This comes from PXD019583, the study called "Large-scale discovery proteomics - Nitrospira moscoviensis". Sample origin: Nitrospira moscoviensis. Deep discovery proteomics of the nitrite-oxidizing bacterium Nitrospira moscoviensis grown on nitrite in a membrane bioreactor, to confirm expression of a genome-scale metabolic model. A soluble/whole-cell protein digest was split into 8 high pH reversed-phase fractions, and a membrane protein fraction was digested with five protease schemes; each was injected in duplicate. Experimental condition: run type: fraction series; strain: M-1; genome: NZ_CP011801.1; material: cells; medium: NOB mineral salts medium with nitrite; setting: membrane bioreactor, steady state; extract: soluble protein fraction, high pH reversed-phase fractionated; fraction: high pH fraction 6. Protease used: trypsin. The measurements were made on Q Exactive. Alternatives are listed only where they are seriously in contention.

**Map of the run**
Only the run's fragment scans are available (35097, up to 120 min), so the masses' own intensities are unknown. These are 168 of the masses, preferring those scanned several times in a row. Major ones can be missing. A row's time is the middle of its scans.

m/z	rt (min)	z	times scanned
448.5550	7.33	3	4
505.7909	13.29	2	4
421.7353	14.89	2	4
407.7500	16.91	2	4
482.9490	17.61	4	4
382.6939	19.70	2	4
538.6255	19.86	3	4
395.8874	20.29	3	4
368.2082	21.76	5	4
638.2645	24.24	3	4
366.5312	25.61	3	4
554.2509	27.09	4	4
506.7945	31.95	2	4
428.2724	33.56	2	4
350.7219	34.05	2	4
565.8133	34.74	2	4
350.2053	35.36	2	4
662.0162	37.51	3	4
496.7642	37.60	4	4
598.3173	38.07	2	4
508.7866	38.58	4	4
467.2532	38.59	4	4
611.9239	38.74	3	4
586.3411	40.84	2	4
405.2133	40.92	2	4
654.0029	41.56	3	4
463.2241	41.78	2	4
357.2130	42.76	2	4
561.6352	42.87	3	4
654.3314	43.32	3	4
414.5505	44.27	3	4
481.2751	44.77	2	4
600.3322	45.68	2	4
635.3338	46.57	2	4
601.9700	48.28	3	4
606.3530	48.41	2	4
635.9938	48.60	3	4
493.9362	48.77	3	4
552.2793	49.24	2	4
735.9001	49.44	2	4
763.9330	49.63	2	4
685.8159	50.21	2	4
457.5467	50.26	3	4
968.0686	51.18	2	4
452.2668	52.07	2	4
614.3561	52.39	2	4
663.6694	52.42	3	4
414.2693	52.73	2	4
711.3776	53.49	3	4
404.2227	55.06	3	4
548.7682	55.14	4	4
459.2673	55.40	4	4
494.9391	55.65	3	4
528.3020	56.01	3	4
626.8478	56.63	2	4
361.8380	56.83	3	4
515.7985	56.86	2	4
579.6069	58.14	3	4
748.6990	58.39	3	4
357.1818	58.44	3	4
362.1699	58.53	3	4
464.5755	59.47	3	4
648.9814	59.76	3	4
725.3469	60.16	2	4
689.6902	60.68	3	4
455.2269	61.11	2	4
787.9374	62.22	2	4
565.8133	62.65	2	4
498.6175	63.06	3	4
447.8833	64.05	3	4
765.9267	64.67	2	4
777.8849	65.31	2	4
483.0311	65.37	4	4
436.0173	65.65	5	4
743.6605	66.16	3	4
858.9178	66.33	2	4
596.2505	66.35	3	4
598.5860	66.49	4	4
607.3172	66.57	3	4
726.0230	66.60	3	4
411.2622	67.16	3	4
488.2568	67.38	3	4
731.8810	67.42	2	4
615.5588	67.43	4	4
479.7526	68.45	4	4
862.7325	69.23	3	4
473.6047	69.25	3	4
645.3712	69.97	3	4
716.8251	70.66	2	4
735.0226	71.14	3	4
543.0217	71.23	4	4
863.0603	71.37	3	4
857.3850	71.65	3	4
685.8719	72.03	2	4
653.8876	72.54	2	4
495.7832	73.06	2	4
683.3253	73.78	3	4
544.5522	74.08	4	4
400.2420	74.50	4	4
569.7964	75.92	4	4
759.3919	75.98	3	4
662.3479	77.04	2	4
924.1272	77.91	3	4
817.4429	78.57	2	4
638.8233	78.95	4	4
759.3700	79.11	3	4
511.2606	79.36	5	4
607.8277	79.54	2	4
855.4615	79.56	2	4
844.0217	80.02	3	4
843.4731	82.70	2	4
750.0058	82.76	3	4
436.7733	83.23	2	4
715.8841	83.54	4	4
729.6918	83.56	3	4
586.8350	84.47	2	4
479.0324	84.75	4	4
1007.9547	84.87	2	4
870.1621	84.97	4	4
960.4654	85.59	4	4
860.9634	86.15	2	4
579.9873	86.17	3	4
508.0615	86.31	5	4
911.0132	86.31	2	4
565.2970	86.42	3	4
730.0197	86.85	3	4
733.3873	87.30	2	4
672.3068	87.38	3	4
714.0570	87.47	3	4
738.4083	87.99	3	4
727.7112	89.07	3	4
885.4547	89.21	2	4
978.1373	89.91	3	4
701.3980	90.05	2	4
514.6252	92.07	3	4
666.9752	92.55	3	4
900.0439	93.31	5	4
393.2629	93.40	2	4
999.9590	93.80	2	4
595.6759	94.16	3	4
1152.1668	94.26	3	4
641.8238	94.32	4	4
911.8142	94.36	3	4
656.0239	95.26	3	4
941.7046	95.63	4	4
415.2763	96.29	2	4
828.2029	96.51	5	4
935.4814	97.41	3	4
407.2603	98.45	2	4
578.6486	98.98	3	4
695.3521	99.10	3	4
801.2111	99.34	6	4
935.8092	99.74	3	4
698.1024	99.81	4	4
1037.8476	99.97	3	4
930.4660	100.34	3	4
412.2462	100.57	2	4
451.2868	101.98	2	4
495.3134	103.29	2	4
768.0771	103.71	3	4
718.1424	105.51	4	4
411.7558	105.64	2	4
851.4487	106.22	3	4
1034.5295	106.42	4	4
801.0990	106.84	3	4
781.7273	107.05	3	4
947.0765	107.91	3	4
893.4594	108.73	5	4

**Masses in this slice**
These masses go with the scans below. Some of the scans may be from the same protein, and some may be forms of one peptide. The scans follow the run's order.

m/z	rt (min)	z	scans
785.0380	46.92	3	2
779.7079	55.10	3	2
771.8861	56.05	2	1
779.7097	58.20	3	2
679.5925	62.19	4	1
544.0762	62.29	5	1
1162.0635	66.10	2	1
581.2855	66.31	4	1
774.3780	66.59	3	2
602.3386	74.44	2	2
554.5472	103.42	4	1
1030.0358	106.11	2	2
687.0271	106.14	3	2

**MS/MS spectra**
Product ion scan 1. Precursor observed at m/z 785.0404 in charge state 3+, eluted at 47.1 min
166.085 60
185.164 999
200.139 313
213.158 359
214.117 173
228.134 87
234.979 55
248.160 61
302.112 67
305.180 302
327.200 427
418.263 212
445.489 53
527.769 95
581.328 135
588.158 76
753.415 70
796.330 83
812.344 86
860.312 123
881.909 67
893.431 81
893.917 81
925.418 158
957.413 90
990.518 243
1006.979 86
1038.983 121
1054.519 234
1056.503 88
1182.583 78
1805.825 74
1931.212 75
Matched peaks: 185.164 is a2, 327.200 is b3, 213.158 is b2, 200.139 is NI-CO internal, 305.180 is y3, 990.518 is y10-CH4SO, 1054.519 is y10, 418.263 is y4, 214.117 is VN internal, 925.418 is y19-CH4SO^2, 581.328 is y5, 527.769 is y10^2, 957.413 is y19^2, 228.134 is NI internal, 1182.583 is y12, 753.415 is y7, 248.160 is y2
Candidate sequences:
1. IVNISSDGTHM[+15.9949]GAPGM[+15.9949]TAYLGTK (prob. 90%)

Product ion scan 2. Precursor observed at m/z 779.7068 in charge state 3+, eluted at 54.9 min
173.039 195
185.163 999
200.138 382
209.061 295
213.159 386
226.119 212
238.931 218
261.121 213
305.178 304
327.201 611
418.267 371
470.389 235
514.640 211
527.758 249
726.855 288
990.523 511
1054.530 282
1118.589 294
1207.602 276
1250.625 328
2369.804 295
Compared with scan 1, the neutral mass is about 16.00 Da lighter. Recurring here: that scan's b2, b3, y3, y4, y10 and y10^2.
Matched peaks: 185.163 is a2, 327.201 is b3, 990.523 is y10-CH4SO, 213.159 is b2, 418.267 is y4, 305.178 is y3, 1054.530 is y10, 527.758 is y10^2, 226.119 is GAP internal
Candidate sequences:
1. IVNISSDGTHMGAPGM[+15.9949]TAYLGTK (prob. 60%)

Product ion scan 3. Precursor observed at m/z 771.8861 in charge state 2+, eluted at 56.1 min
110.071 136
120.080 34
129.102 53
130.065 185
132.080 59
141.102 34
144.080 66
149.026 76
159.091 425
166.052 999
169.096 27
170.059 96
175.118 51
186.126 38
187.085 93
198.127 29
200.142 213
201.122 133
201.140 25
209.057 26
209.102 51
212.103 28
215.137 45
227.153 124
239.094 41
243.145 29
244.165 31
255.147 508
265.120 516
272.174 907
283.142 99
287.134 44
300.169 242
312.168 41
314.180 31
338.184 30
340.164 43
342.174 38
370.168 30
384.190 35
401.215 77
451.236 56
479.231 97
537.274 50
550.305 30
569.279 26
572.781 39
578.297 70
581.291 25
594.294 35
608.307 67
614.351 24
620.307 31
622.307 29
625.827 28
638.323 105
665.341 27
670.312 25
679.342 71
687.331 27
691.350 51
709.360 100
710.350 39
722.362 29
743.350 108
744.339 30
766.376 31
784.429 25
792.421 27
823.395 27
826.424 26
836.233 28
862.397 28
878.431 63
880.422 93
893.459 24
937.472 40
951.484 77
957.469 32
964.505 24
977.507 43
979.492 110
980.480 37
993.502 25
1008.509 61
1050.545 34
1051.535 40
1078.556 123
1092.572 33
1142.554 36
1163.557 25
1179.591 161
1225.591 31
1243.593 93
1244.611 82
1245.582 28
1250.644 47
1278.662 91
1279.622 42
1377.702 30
Matched peaks: 166.052 is y1, 272.174 is a2, 265.120 is y2, 159.091 is imm(W), 300.169 is b2, 1179.591 is b12, 110.071 is imm(H), 201.122 is y2-CH4SO, 1078.556 is y12-CH4SO, 743.350 is y8, 1243.593 is y13, 1278.662 is b13, 401.215 is b3, 1008.509 is b9, 209.102 is HA internal, 215.137 is LT internal, 287.134 is TGQ internal, 937.472 is b8, 1142.554 is y12, 957.469 is y10, 1225.591 is y13-H2O, 1377.702 is b14, 622.307 is y13^2, 687.331 is b6, 569.279 is b5-NH3, 581.291 is b12-H2O^2, 670.312 is b6-NH3
Candidate sequences:
1. WLTGQTIHAGGGVVM[+15.9949] (prob. 99%)

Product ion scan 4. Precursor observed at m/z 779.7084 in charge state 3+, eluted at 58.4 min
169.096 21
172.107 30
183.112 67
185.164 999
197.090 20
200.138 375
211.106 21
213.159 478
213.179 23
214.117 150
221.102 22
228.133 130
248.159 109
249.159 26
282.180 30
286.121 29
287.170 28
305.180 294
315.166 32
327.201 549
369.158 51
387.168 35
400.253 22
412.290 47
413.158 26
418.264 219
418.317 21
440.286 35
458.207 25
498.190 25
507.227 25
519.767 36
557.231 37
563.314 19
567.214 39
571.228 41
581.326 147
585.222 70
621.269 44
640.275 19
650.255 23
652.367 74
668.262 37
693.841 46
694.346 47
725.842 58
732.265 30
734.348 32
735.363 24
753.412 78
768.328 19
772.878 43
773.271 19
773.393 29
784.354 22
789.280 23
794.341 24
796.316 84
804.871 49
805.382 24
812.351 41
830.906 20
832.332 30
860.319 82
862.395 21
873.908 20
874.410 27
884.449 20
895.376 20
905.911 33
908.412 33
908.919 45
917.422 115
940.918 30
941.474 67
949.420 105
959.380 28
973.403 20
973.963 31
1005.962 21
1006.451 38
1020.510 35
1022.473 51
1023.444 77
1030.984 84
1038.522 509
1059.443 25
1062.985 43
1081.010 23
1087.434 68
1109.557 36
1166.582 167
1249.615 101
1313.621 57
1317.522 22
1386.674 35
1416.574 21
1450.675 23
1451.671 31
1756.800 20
Compared with scan 1, this peptide measures about 16.00 Da lighter. Recurring here: scan 1's b2, b3, y2, y3, y4, y5 and y7. Moved by the same mass, divided by the ion's charge: scan 1's y10 to 1038.522, y10^2 to 519.767, y12 to 1166.582, y19^2 to 949.420.
Matched peaks: 185.164 is a2, 327.201 is b3, 1038.522 is y10, 213.159 is b2, 200.138 is NI-CO internal, 305.180 is y3, 418.264 is y4, 1166.582 is y12, 214.117 is VN internal, 581.326 is y5, 228.133 is NI internal, 917.422 is y19-CH4SO^2, 248.159 is y2, 949.420 is y19^2, 1249.615 is y13-CH4SO, 1030.984 is y21-CH4SO^2, 753.412 is y7, 652.367 is y6, 941.474 is y9, 725.842 is y14^2, 1313.621 is y13, 804.871 is y16^2, 694.346 is y14-CH4SO^2 iso1, 412.290 is a4, 693.841 is y14-CH4SO^2, 621.269 is PGMTAY internal, 1062.985 is y21^2, 772.878 is y16-CH4SO^2, 519.767 is y10^2, 1109.557 is y11, 1020.510 is y10-H2O, 1386.674 is y14-CH4SO, 387.168 is PGMT internal, 440.286 is b4, 905.911 is y18^2, 315.166 is NIS internal, 973.963 is y20-CH4SO^2, 1451.671 is y14 iso1, 940.918 is y19-NH3^2, 286.121 is PGM internal, 287.170 is y3-H2O, 874.410 is y18-CH4SO^2 iso1, 413.158 is HM[+15.9949]GA internal, 458.207 is PGMTA internal, 1450.675 is y14, 400.253 is y4-H2O, 169.096 is AP internal, 1005.962 is y20^2, 862.395 is y17^2, 1756.800 is b18, 873.908 is y18-CH4SO^2, 884.449 is y8, 563.314 is y5-H2O
Candidate sequences:
1. IVNISSDGTHM[+15.9949]GAPGMTAYLGTK (prob. 99%)

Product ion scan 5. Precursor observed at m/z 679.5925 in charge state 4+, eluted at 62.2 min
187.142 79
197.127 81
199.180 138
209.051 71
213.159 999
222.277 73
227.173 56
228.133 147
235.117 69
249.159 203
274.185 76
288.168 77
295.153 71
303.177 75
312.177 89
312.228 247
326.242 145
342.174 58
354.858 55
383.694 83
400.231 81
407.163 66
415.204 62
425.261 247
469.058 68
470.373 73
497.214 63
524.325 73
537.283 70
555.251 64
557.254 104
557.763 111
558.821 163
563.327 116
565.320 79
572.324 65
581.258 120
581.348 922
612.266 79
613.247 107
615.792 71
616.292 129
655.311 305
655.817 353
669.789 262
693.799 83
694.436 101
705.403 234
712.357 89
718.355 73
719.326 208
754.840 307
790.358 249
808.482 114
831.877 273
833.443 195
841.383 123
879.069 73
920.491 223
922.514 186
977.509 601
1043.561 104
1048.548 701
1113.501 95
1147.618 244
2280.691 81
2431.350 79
Matched peaks: 581.348 is y5, 754.840 is b14^2, 831.877 is b16-H2O^2, 669.789 is b12^2, 790.358 is b15^2, 425.261 is y3, 719.326 is b13^2, 249.159 is a2, 922.514 is y8, 808.482 is y7, 694.436 is y6, 312.177 is y2, 712.357 is b20^3, 612.266 is b11^2, 524.325 is y4, 295.153 is y2-NH3, 342.174 is LNN internal
Candidate sequences:
1. IYQDAHGETHADVAATLNNLGVLHR (prob. 99%)

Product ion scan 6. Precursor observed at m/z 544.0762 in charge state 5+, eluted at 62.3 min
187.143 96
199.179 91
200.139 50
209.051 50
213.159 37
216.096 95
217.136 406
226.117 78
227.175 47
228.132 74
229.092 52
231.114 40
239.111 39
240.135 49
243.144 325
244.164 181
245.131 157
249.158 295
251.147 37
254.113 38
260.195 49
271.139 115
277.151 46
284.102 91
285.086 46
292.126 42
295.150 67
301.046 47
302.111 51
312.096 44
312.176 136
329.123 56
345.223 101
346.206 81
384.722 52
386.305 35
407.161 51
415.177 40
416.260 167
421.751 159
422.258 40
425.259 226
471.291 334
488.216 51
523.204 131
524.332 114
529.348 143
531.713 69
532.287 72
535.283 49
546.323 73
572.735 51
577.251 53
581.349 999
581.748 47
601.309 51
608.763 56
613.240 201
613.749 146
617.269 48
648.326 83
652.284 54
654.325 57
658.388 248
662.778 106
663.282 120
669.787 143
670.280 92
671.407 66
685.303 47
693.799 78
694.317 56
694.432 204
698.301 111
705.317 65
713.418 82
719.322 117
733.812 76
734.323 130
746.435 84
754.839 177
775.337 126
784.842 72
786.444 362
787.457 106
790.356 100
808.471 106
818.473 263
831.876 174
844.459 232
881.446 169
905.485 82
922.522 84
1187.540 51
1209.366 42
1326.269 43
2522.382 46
Matched peaks: 581.349 is y5, 249.158 is a2, 425.259 is y3, 694.432 is y6, 754.839 is b14^2, 831.876 is b16-H2O^2, 669.787 is b12^2, 312.176 is y2, 719.322 is b13^2, 524.332 is y4, 808.471 is y7, 790.356 is b15^2, 922.522 is y8, 905.485 is y8-NH3, 295.150 is y2-NH3, 277.151 is b2
Candidate sequences:
1. IYQDAHGETHADVAATLNNLGVLHR at M+1 (prob. 99%)

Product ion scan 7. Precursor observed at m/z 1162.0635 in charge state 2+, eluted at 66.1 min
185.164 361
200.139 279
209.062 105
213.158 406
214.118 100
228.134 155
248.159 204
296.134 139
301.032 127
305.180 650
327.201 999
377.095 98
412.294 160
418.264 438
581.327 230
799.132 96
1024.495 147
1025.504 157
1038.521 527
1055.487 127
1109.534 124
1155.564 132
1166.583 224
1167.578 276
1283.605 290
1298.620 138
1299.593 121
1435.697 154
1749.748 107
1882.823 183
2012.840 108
Matched peaks: 327.201 is b3, 305.180 is y3, 1038.521 is y10, 418.264 is y4, 213.158 is b2, 185.164 is a2, 1283.605 is b13, 200.139 is NI-CO internal, 1167.578 is y12 iso1, 581.327 is y5, 1166.583 is y12, 248.159 is y2, 1025.504 is b10 iso1, 228.134 is NI internal, 1024.495 is b10, 296.134 is GTH internal, 214.118 is VN internal
Candidate sequences:
1. IVNISSDGTHMGAPGMTAYLGTK at M+2 (prob. 90%)

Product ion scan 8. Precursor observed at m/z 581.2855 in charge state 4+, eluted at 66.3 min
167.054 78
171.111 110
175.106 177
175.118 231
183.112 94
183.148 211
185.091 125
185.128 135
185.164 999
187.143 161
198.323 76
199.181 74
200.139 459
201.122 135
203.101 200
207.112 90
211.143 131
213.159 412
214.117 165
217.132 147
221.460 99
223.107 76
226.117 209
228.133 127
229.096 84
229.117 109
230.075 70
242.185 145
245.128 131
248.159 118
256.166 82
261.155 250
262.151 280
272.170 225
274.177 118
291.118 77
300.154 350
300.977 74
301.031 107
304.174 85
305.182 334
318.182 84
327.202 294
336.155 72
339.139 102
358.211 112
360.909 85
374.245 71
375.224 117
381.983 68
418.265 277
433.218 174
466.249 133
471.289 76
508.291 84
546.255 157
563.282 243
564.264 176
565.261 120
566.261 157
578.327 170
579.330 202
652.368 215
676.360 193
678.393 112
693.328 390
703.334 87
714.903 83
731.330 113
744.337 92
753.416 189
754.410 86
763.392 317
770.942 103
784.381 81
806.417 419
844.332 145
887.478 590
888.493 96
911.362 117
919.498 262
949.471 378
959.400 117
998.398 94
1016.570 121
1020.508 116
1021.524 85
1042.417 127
Matched peaks: 185.164 is a2, 213.159 is b2, 305.182 is y3, 327.202 is b3, 418.265 is y4, 652.368 is y6, 226.117 is GAP internal, 753.416 is y7, 201.122 is y4-NH3^2, 248.159 is y2, 1020.508 is y10-H2O, 336.155 is TAY internal
Candidate sequences:
1. IVNISSDGTHMGAPGMTAYLGTK at M+1 (prob. 90%)

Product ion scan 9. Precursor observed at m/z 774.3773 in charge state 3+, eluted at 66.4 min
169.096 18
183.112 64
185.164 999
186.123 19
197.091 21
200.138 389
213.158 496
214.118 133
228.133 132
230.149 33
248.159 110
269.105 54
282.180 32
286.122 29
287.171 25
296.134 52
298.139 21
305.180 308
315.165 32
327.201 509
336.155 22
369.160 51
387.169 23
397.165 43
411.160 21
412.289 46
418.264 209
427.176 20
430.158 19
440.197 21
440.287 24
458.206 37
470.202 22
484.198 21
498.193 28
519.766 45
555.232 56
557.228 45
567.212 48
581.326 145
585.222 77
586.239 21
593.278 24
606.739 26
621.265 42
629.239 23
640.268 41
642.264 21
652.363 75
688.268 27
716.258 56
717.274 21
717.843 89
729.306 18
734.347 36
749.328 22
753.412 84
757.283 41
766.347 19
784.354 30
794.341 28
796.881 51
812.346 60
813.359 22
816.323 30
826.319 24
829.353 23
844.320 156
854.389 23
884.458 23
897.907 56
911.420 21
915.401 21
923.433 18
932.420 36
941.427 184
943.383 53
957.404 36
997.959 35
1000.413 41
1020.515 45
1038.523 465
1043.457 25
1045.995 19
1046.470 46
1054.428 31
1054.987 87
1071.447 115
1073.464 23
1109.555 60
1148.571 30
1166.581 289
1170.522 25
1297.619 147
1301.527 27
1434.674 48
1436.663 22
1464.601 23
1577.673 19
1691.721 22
Against scan 4, this peptide measures about 15.99 Da lighter. Recurring here: that scan's y5, y6, y7, y8, y10, y10^2, y11 and y12. Shifted by that mass, divided by the ion's charge: that scan's y13 to 1297.619, y14 to 1434.674, y14^2 to 717.843, y16^2 to 796.881, y17^2 to 854.389.
Matched peaks: 185.164 is a2, 327.201 is b3, 213.158 is b2, 1038.523 is y10, 200.138 is NI-CO internal, 305.180 is y3, 1166.581 is y12, 418.264 is y4, 941.427 is y19^2, 1297.619 is y13, 581.326 is y5, 214.118 is VN internal, 228.133 is NI internal, 248.159 is y2, 717.843 is y14^2, 1054.987 is y21^2, 753.412 is y7, 652.363 is y6, 1109.555 is y11, 897.907 is y18^2, 269.105 is HM internal, 296.134 is GTH internal, 796.881 is y16^2, 1434.674 is y14, 412.289 is a4, 1046.470 is y21-NH3^2, 1020.515 is y10-H2O, 519.766 is y10^2, 397.165 is HMGA internal, 621.265 is PGMTAY internal, 458.206 is PGMTA internal, 932.420 is y19-H2O^2, 997.959 is y20^2, 230.149 is y2-H2O, 315.165 is NIS internal, 1148.571 is y12-H2O, 286.122 is PGM internal, 287.171 is y3-H2O, 440.287 is b4, 884.458 is y8, 854.389 is y17^2, 387.169 is PGMT internal, 336.155 is TAY internal, 411.160 is DGTH internal, 427.176 is GTHM internal, 186.123 is VN-CO internal, 169.096 is AP internal
Candidate sequences:
1. IVNISSDGTHMGAPGMTAYLGTK (prob. 99%)

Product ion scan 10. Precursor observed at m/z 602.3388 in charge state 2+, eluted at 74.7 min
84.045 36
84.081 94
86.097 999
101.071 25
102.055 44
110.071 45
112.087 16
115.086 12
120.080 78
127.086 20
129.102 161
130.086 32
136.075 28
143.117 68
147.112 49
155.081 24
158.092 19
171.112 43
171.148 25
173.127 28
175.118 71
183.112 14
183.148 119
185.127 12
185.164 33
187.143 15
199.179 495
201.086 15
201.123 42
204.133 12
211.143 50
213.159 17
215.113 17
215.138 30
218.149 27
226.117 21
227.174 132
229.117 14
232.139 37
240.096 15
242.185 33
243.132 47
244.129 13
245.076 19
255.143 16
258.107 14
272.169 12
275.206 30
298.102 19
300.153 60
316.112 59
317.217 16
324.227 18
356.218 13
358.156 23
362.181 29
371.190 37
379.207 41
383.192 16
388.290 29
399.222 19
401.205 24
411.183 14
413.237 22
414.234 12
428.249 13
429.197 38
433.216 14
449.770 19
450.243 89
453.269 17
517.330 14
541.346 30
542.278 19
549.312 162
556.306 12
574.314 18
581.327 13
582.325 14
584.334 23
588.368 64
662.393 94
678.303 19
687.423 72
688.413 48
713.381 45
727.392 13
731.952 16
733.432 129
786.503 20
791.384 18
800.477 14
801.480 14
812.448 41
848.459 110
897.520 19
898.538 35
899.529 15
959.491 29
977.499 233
Matched peaks: 86.097 is imm(L/I), 199.179 is a2, 977.499 is y9, 549.312 is y5, 227.174 is b2, 733.432 is y7, 848.459 is y8, 662.393 is y6, 450.243 is y4, 120.080 is imm(F), 175.118 is y1, 143.117 is VA-CO internal, 300.153 is DAI internal, 316.112 is EDA internal, 243.132 is IE internal, 102.055 is imm(E), 171.112 is VA internal, 379.207 is y3, 429.197 is IEDA internal, 232.139 is y2, 84.045 is imm(E-H2O), 185.164 is IV-CO internal, 215.138 is IE-CO internal, 959.491 is y9-H2O, 362.181 is y3-NH3, 245.076 is ED internal, 298.102 is EDA-H2O internal, 158.092 is y1-NH3, 399.222 is DAIV internal, 542.278 is b5, 215.113 is y2-NH3, 213.159 is IV internal, 112.087 is imm(R-NH3), 433.216 is y4-NH3, 356.218 is b3, 185.127 is AI internal
Candidate sequences:
1. LIEDAIVAFGR (prob. 99%)

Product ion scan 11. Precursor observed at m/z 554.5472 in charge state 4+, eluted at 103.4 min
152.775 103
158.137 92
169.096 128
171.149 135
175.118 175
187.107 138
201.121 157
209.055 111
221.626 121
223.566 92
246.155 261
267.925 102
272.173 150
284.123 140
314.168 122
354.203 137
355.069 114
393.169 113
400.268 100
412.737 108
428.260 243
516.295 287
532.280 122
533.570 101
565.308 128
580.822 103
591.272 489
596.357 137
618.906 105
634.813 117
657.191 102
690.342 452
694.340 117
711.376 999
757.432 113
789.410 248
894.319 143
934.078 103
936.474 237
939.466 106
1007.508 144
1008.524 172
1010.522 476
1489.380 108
Matched peaks: 711.376 is b7, 591.272 is y5, 1010.522 is b10, 690.342 is y6, 246.155 is y2, 789.410 is y7, 428.260 is b4, 936.474 is y8, 175.118 is y1, 1007.508 is y9, 284.123 is PAD internal, 187.107 is VS internal, 169.096 is PA internal, 314.168 is DVV internal, 412.737 is b8^2, 400.268 is a4
Candidate sequences:
1. RLGTPADIADVVAFVVSEEAR (prob. 99%)

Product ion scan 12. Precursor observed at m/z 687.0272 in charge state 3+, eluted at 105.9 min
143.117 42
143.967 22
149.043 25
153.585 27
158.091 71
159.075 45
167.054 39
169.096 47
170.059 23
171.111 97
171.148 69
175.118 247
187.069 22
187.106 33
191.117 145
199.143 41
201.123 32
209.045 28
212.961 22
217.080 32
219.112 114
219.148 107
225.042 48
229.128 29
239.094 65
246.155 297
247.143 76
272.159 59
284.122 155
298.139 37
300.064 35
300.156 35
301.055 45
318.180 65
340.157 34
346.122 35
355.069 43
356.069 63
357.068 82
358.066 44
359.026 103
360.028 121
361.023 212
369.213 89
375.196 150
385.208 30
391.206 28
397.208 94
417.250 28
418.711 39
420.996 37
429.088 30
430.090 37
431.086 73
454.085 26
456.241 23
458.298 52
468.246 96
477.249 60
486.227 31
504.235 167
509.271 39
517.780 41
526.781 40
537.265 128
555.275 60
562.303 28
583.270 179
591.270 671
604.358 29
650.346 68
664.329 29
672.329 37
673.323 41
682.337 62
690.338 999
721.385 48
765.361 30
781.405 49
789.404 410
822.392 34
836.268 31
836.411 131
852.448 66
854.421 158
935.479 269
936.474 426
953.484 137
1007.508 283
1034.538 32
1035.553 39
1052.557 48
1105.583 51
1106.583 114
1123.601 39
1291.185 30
Compared with scan 11, this peptide measures about 156.10 Da lighter. Recurring here: that scan's y1, y2, y5, y6, y7, y8 and y9. Moved by the same mass: that scan's b4 to 272.159 (b3 here), b7 to 555.275 (b6 here), b10 to 854.421 (b9 here).
Matched peaks: 690.338 is y6, 591.270 is y5, 936.474 is y8, 789.404 is y7, 246.155 is y2, 1007.508 is y9, 935.479 is b10-H2O, 175.118 is y1, 583.270 is PADIAD internal, 504.235 is y4, 854.421 is b9, 284.122 is PAD internal, 375.196 is y3, 191.117 is AF-CO internal, 953.484 is b10, 836.411 is b9-H2O, 537.265 is b6-H2O, 1106.583 is y10, 219.112 is AF internal, 219.148 is FV-CO internal, 171.111 is b2, 468.246 is PADIA internal, 397.208 is PADI internal, 369.213 is b4, 247.143 is FV internal, 158.091 is y1-NH3, 171.148 is VV-CO internal, 650.346 is b7-H2O, 318.180 is VAF internal, 555.275 is b6, 272.159 is b3, 1105.583 is b12-H2O, 721.385 is b8-H2O, 1052.557 is b11, 169.096 is PA internal, 159.075 is GT internal, 143.117 is a2, 199.143 is VV internal, 1123.601 is b12, 672.329 is y6-H2O, 300.156 is ADI internal, 346.122 is SEE internal, 187.106 is VS internal, 1034.538 is b11-H2O, 217.080 is SE internal, 486.227 is y4-H2O, 385.208 is ADVV internal, 229.128 is y2-NH3, 417.250 is VVAF internal, 187.069 is AD internal
Candidate sequences:
1. LGTPADIADVVAFVVSEEAR (prob. 99%)

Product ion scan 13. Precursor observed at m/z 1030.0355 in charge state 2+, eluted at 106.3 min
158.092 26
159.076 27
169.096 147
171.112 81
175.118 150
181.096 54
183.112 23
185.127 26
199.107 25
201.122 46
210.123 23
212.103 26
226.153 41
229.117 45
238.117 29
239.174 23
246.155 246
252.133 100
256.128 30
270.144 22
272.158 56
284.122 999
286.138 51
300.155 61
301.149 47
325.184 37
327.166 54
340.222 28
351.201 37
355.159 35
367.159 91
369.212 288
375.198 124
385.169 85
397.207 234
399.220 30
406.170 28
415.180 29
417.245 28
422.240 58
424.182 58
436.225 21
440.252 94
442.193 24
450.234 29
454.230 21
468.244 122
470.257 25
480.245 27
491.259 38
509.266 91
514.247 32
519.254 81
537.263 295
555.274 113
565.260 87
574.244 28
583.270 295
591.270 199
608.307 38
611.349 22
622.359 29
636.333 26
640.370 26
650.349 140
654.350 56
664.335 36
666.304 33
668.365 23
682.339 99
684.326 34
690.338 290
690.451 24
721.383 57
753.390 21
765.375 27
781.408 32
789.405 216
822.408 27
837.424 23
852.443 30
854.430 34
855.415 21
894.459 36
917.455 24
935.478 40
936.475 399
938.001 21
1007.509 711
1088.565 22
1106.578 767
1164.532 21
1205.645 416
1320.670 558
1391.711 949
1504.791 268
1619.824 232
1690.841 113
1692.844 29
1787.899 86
The same neutral mass as scan 12, at another charge and at about the same time. Shared peaks include scan 12's y2, y3, y5, y6, y7, y8, y9 and y10.
Matched peaks: 284.122 is PAD internal, 1391.711 is y13, 1106.578 is y10, 1007.509 is y9, 1320.670 is y12, 1205.645 is y11, 936.475 is y8, 537.263 is b6-H2O, 583.270 is PADIAD internal, 690.338 is y6, 369.212 is b4, 1504.791 is y14, 246.155 is y2, 397.207 is PADI internal, 1619.824 is y15, 789.405 is y7, 591.270 is y5, 175.118 is y1, 169.096 is PA internal, 650.349 is b7-H2O, 375.198 is y3, 468.244 is PADIA internal, 1690.841 is y16, 555.274 is b6, 252.133 is TPA-H2O internal, 440.252 is b5, 1787.899 is y17, 385.169 is TPAD internal, 171.112 is b2, 300.155 is ADI internal, 422.240 is b5-H2O, 721.383 is b8-H2O, 272.158 is b3, 181.096 is TP-H2O internal, 327.166 is GTPA internal, 286.138 is ADV internal, 201.122 is DI-CO internal, 229.117 is DI internal, 935.478 is b10-H2O, 351.201 is b4-H2O, 894.459 is y17^2, 399.220 is IADV internal, 256.128 is GTP internal, 238.117 is GTP-H2O internal, 415.180 is DIAD internal, 417.245 is VVAF internal, 574.244 is y5-NH3, 159.076 is GT internal, 185.127 is IA internal, 158.092 is y1-NH3, 199.107 is TP internal, 837.424 is y16-NH3^2, 668.365 is b7, 1088.565 is y10-H2O, 270.144 is TPA internal
Candidate sequences:
1. LGTPADIADVVAFVVSEEAR (prob. 99%)

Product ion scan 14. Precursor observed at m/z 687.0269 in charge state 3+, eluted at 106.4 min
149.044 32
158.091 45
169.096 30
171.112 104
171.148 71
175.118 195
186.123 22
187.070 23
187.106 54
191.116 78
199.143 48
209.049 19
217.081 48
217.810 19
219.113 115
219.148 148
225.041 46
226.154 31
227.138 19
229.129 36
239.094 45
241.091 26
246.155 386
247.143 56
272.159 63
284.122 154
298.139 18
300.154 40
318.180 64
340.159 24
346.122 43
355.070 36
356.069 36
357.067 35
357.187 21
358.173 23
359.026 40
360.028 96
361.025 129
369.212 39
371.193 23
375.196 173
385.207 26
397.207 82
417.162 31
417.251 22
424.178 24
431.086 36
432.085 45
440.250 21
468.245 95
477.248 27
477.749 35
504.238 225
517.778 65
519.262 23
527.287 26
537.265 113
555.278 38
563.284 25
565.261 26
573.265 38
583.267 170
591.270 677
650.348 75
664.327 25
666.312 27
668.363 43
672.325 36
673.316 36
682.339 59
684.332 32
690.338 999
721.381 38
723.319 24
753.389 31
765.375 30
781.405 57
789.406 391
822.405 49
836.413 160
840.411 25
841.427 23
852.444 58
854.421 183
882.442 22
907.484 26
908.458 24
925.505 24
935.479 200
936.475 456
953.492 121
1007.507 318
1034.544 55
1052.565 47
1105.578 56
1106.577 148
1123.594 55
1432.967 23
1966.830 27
Same precursor as scan 12 and at about the same time. The peaks in common include scan 12's y3, y4, y5, y6, y7, y8, y9 and y10.
Matched peaks: 690.338 is y6, 591.270 is y5, 936.475 is y8, 789.406 is y7, 246.155 is y2, 1007.507 is y9, 504.238 is y4, 935.479 is b10-H2O, 175.118 is y1, 854.421 is b9, 375.196 is y3, 583.267 is PADIAD internal, 836.413 is b9-H2O, 284.122 is PAD internal, 219.148 is FV-CO internal, 1106.577 is y10, 953.492 is b10, 219.113 is AF internal, 537.265 is b6-H2O, 171.112 is b2, 468.245 is PADIA internal, 397.207 is PADI internal, 191.116 is AF-CO internal, 650.348 is b7-H2O, 171.148 is VV-CO internal, 318.180 is VAF internal, 272.159 is b3, 1105.578 is b12-H2O, 247.143 is FV internal, 1123.594 is b12, 1034.544 is b11-H2O, 187.106 is VS internal, 217.081 is SE internal, 199.143 is VV internal, 1052.565 is b11, 158.091 is y1-NH3, 668.363 is b7, 346.122 is SEE internal, 300.154 is ADI internal, 369.212 is b4, 721.381 is b8-H2O, 573.265 is y5-H2O, 555.278 is b6, 673.316 is y6-NH3, 229.129 is y2-NH3, 672.325 is y6-H2O, 417.162 is SEEA internal, 169.096 is PA internal, 385.207 is ADVV internal, 371.193 is ADIA internal, 187.070 is AD internal, 358.173 is y3-NH3, 440.250 is b5, 357.187 is y3-H2O
Candidate sequences:
1. LGTPADIADVVAFVVSEEAR (prob. 99%)

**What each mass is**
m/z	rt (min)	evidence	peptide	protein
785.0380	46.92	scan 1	IVNISSDGTHM[+15.9949]GAPGM[+15.9949]TAYLGTK	Putative oxidoreductase (A0A0K2G7A5)
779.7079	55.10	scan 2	IVNISSDGTHMGAPGM[+15.9949]TAYLGTK (uncertain)	Putative oxidoreductase (A0A0K2G7A5), if the peptide is right
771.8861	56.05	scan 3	WLTGQTIHAGGGVVM[+15.9949]	Putative oxidoreductase (A0A0K2G7A5)
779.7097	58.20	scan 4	IVNISSDGTHM[+15.9949]GAPGMTAYLGTK	Putative oxidoreductase (A0A0K2G7A5)
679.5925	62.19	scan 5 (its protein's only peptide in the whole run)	IYQDAHGETHADVAATLNNLGVLHR	Uncharacterized protein (A0A0K2GJP3) (rests on one peptide)
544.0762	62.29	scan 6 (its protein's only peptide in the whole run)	IYQDAHGETHADVAATLNNLGVLHR at M+1	Uncharacterized protein (A0A0K2GJP3) (rests on one peptide)
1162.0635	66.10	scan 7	IVNISSDGTHMGAPGMTAYLGTK at M+2	Putative oxidoreductase (A0A0K2G7A5)
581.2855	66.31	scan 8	IVNISSDGTHMGAPGMTAYLGTK at M+1	Putative oxidoreductase (A0A0K2G7A5)
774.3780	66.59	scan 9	IVNISSDGTHMGAPGMTAYLGTK	Putative oxidoreductase (A0A0K2G7A5)
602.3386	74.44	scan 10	LIEDAIVAFGR	Putative oxidoreductase (A0A0K2G7A5)
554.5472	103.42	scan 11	RLGTPADIADVVAFVVSEEAR	Putative oxidoreductase (A0A0K2G7A5)
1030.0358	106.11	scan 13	LGTPADIADVVAFVVSEEAR	Putative oxidoreductase (A0A0K2G7A5)
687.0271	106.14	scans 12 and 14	LGTPADIADVVAFVVSEEAR	Putative oxidoreductase (A0A0K2G7A5)

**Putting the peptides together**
- Scans 1, 3, 4, 7, 8, 9, 10, 11, 12, 13 and 14: 5 peptides of Putative oxidoreductase (NITMOv2_0018, A0A0K2G7A5). These scans cover residues 74-84, 136-158 and 208-243 of its 243 residues. Scan 2 may belong here too.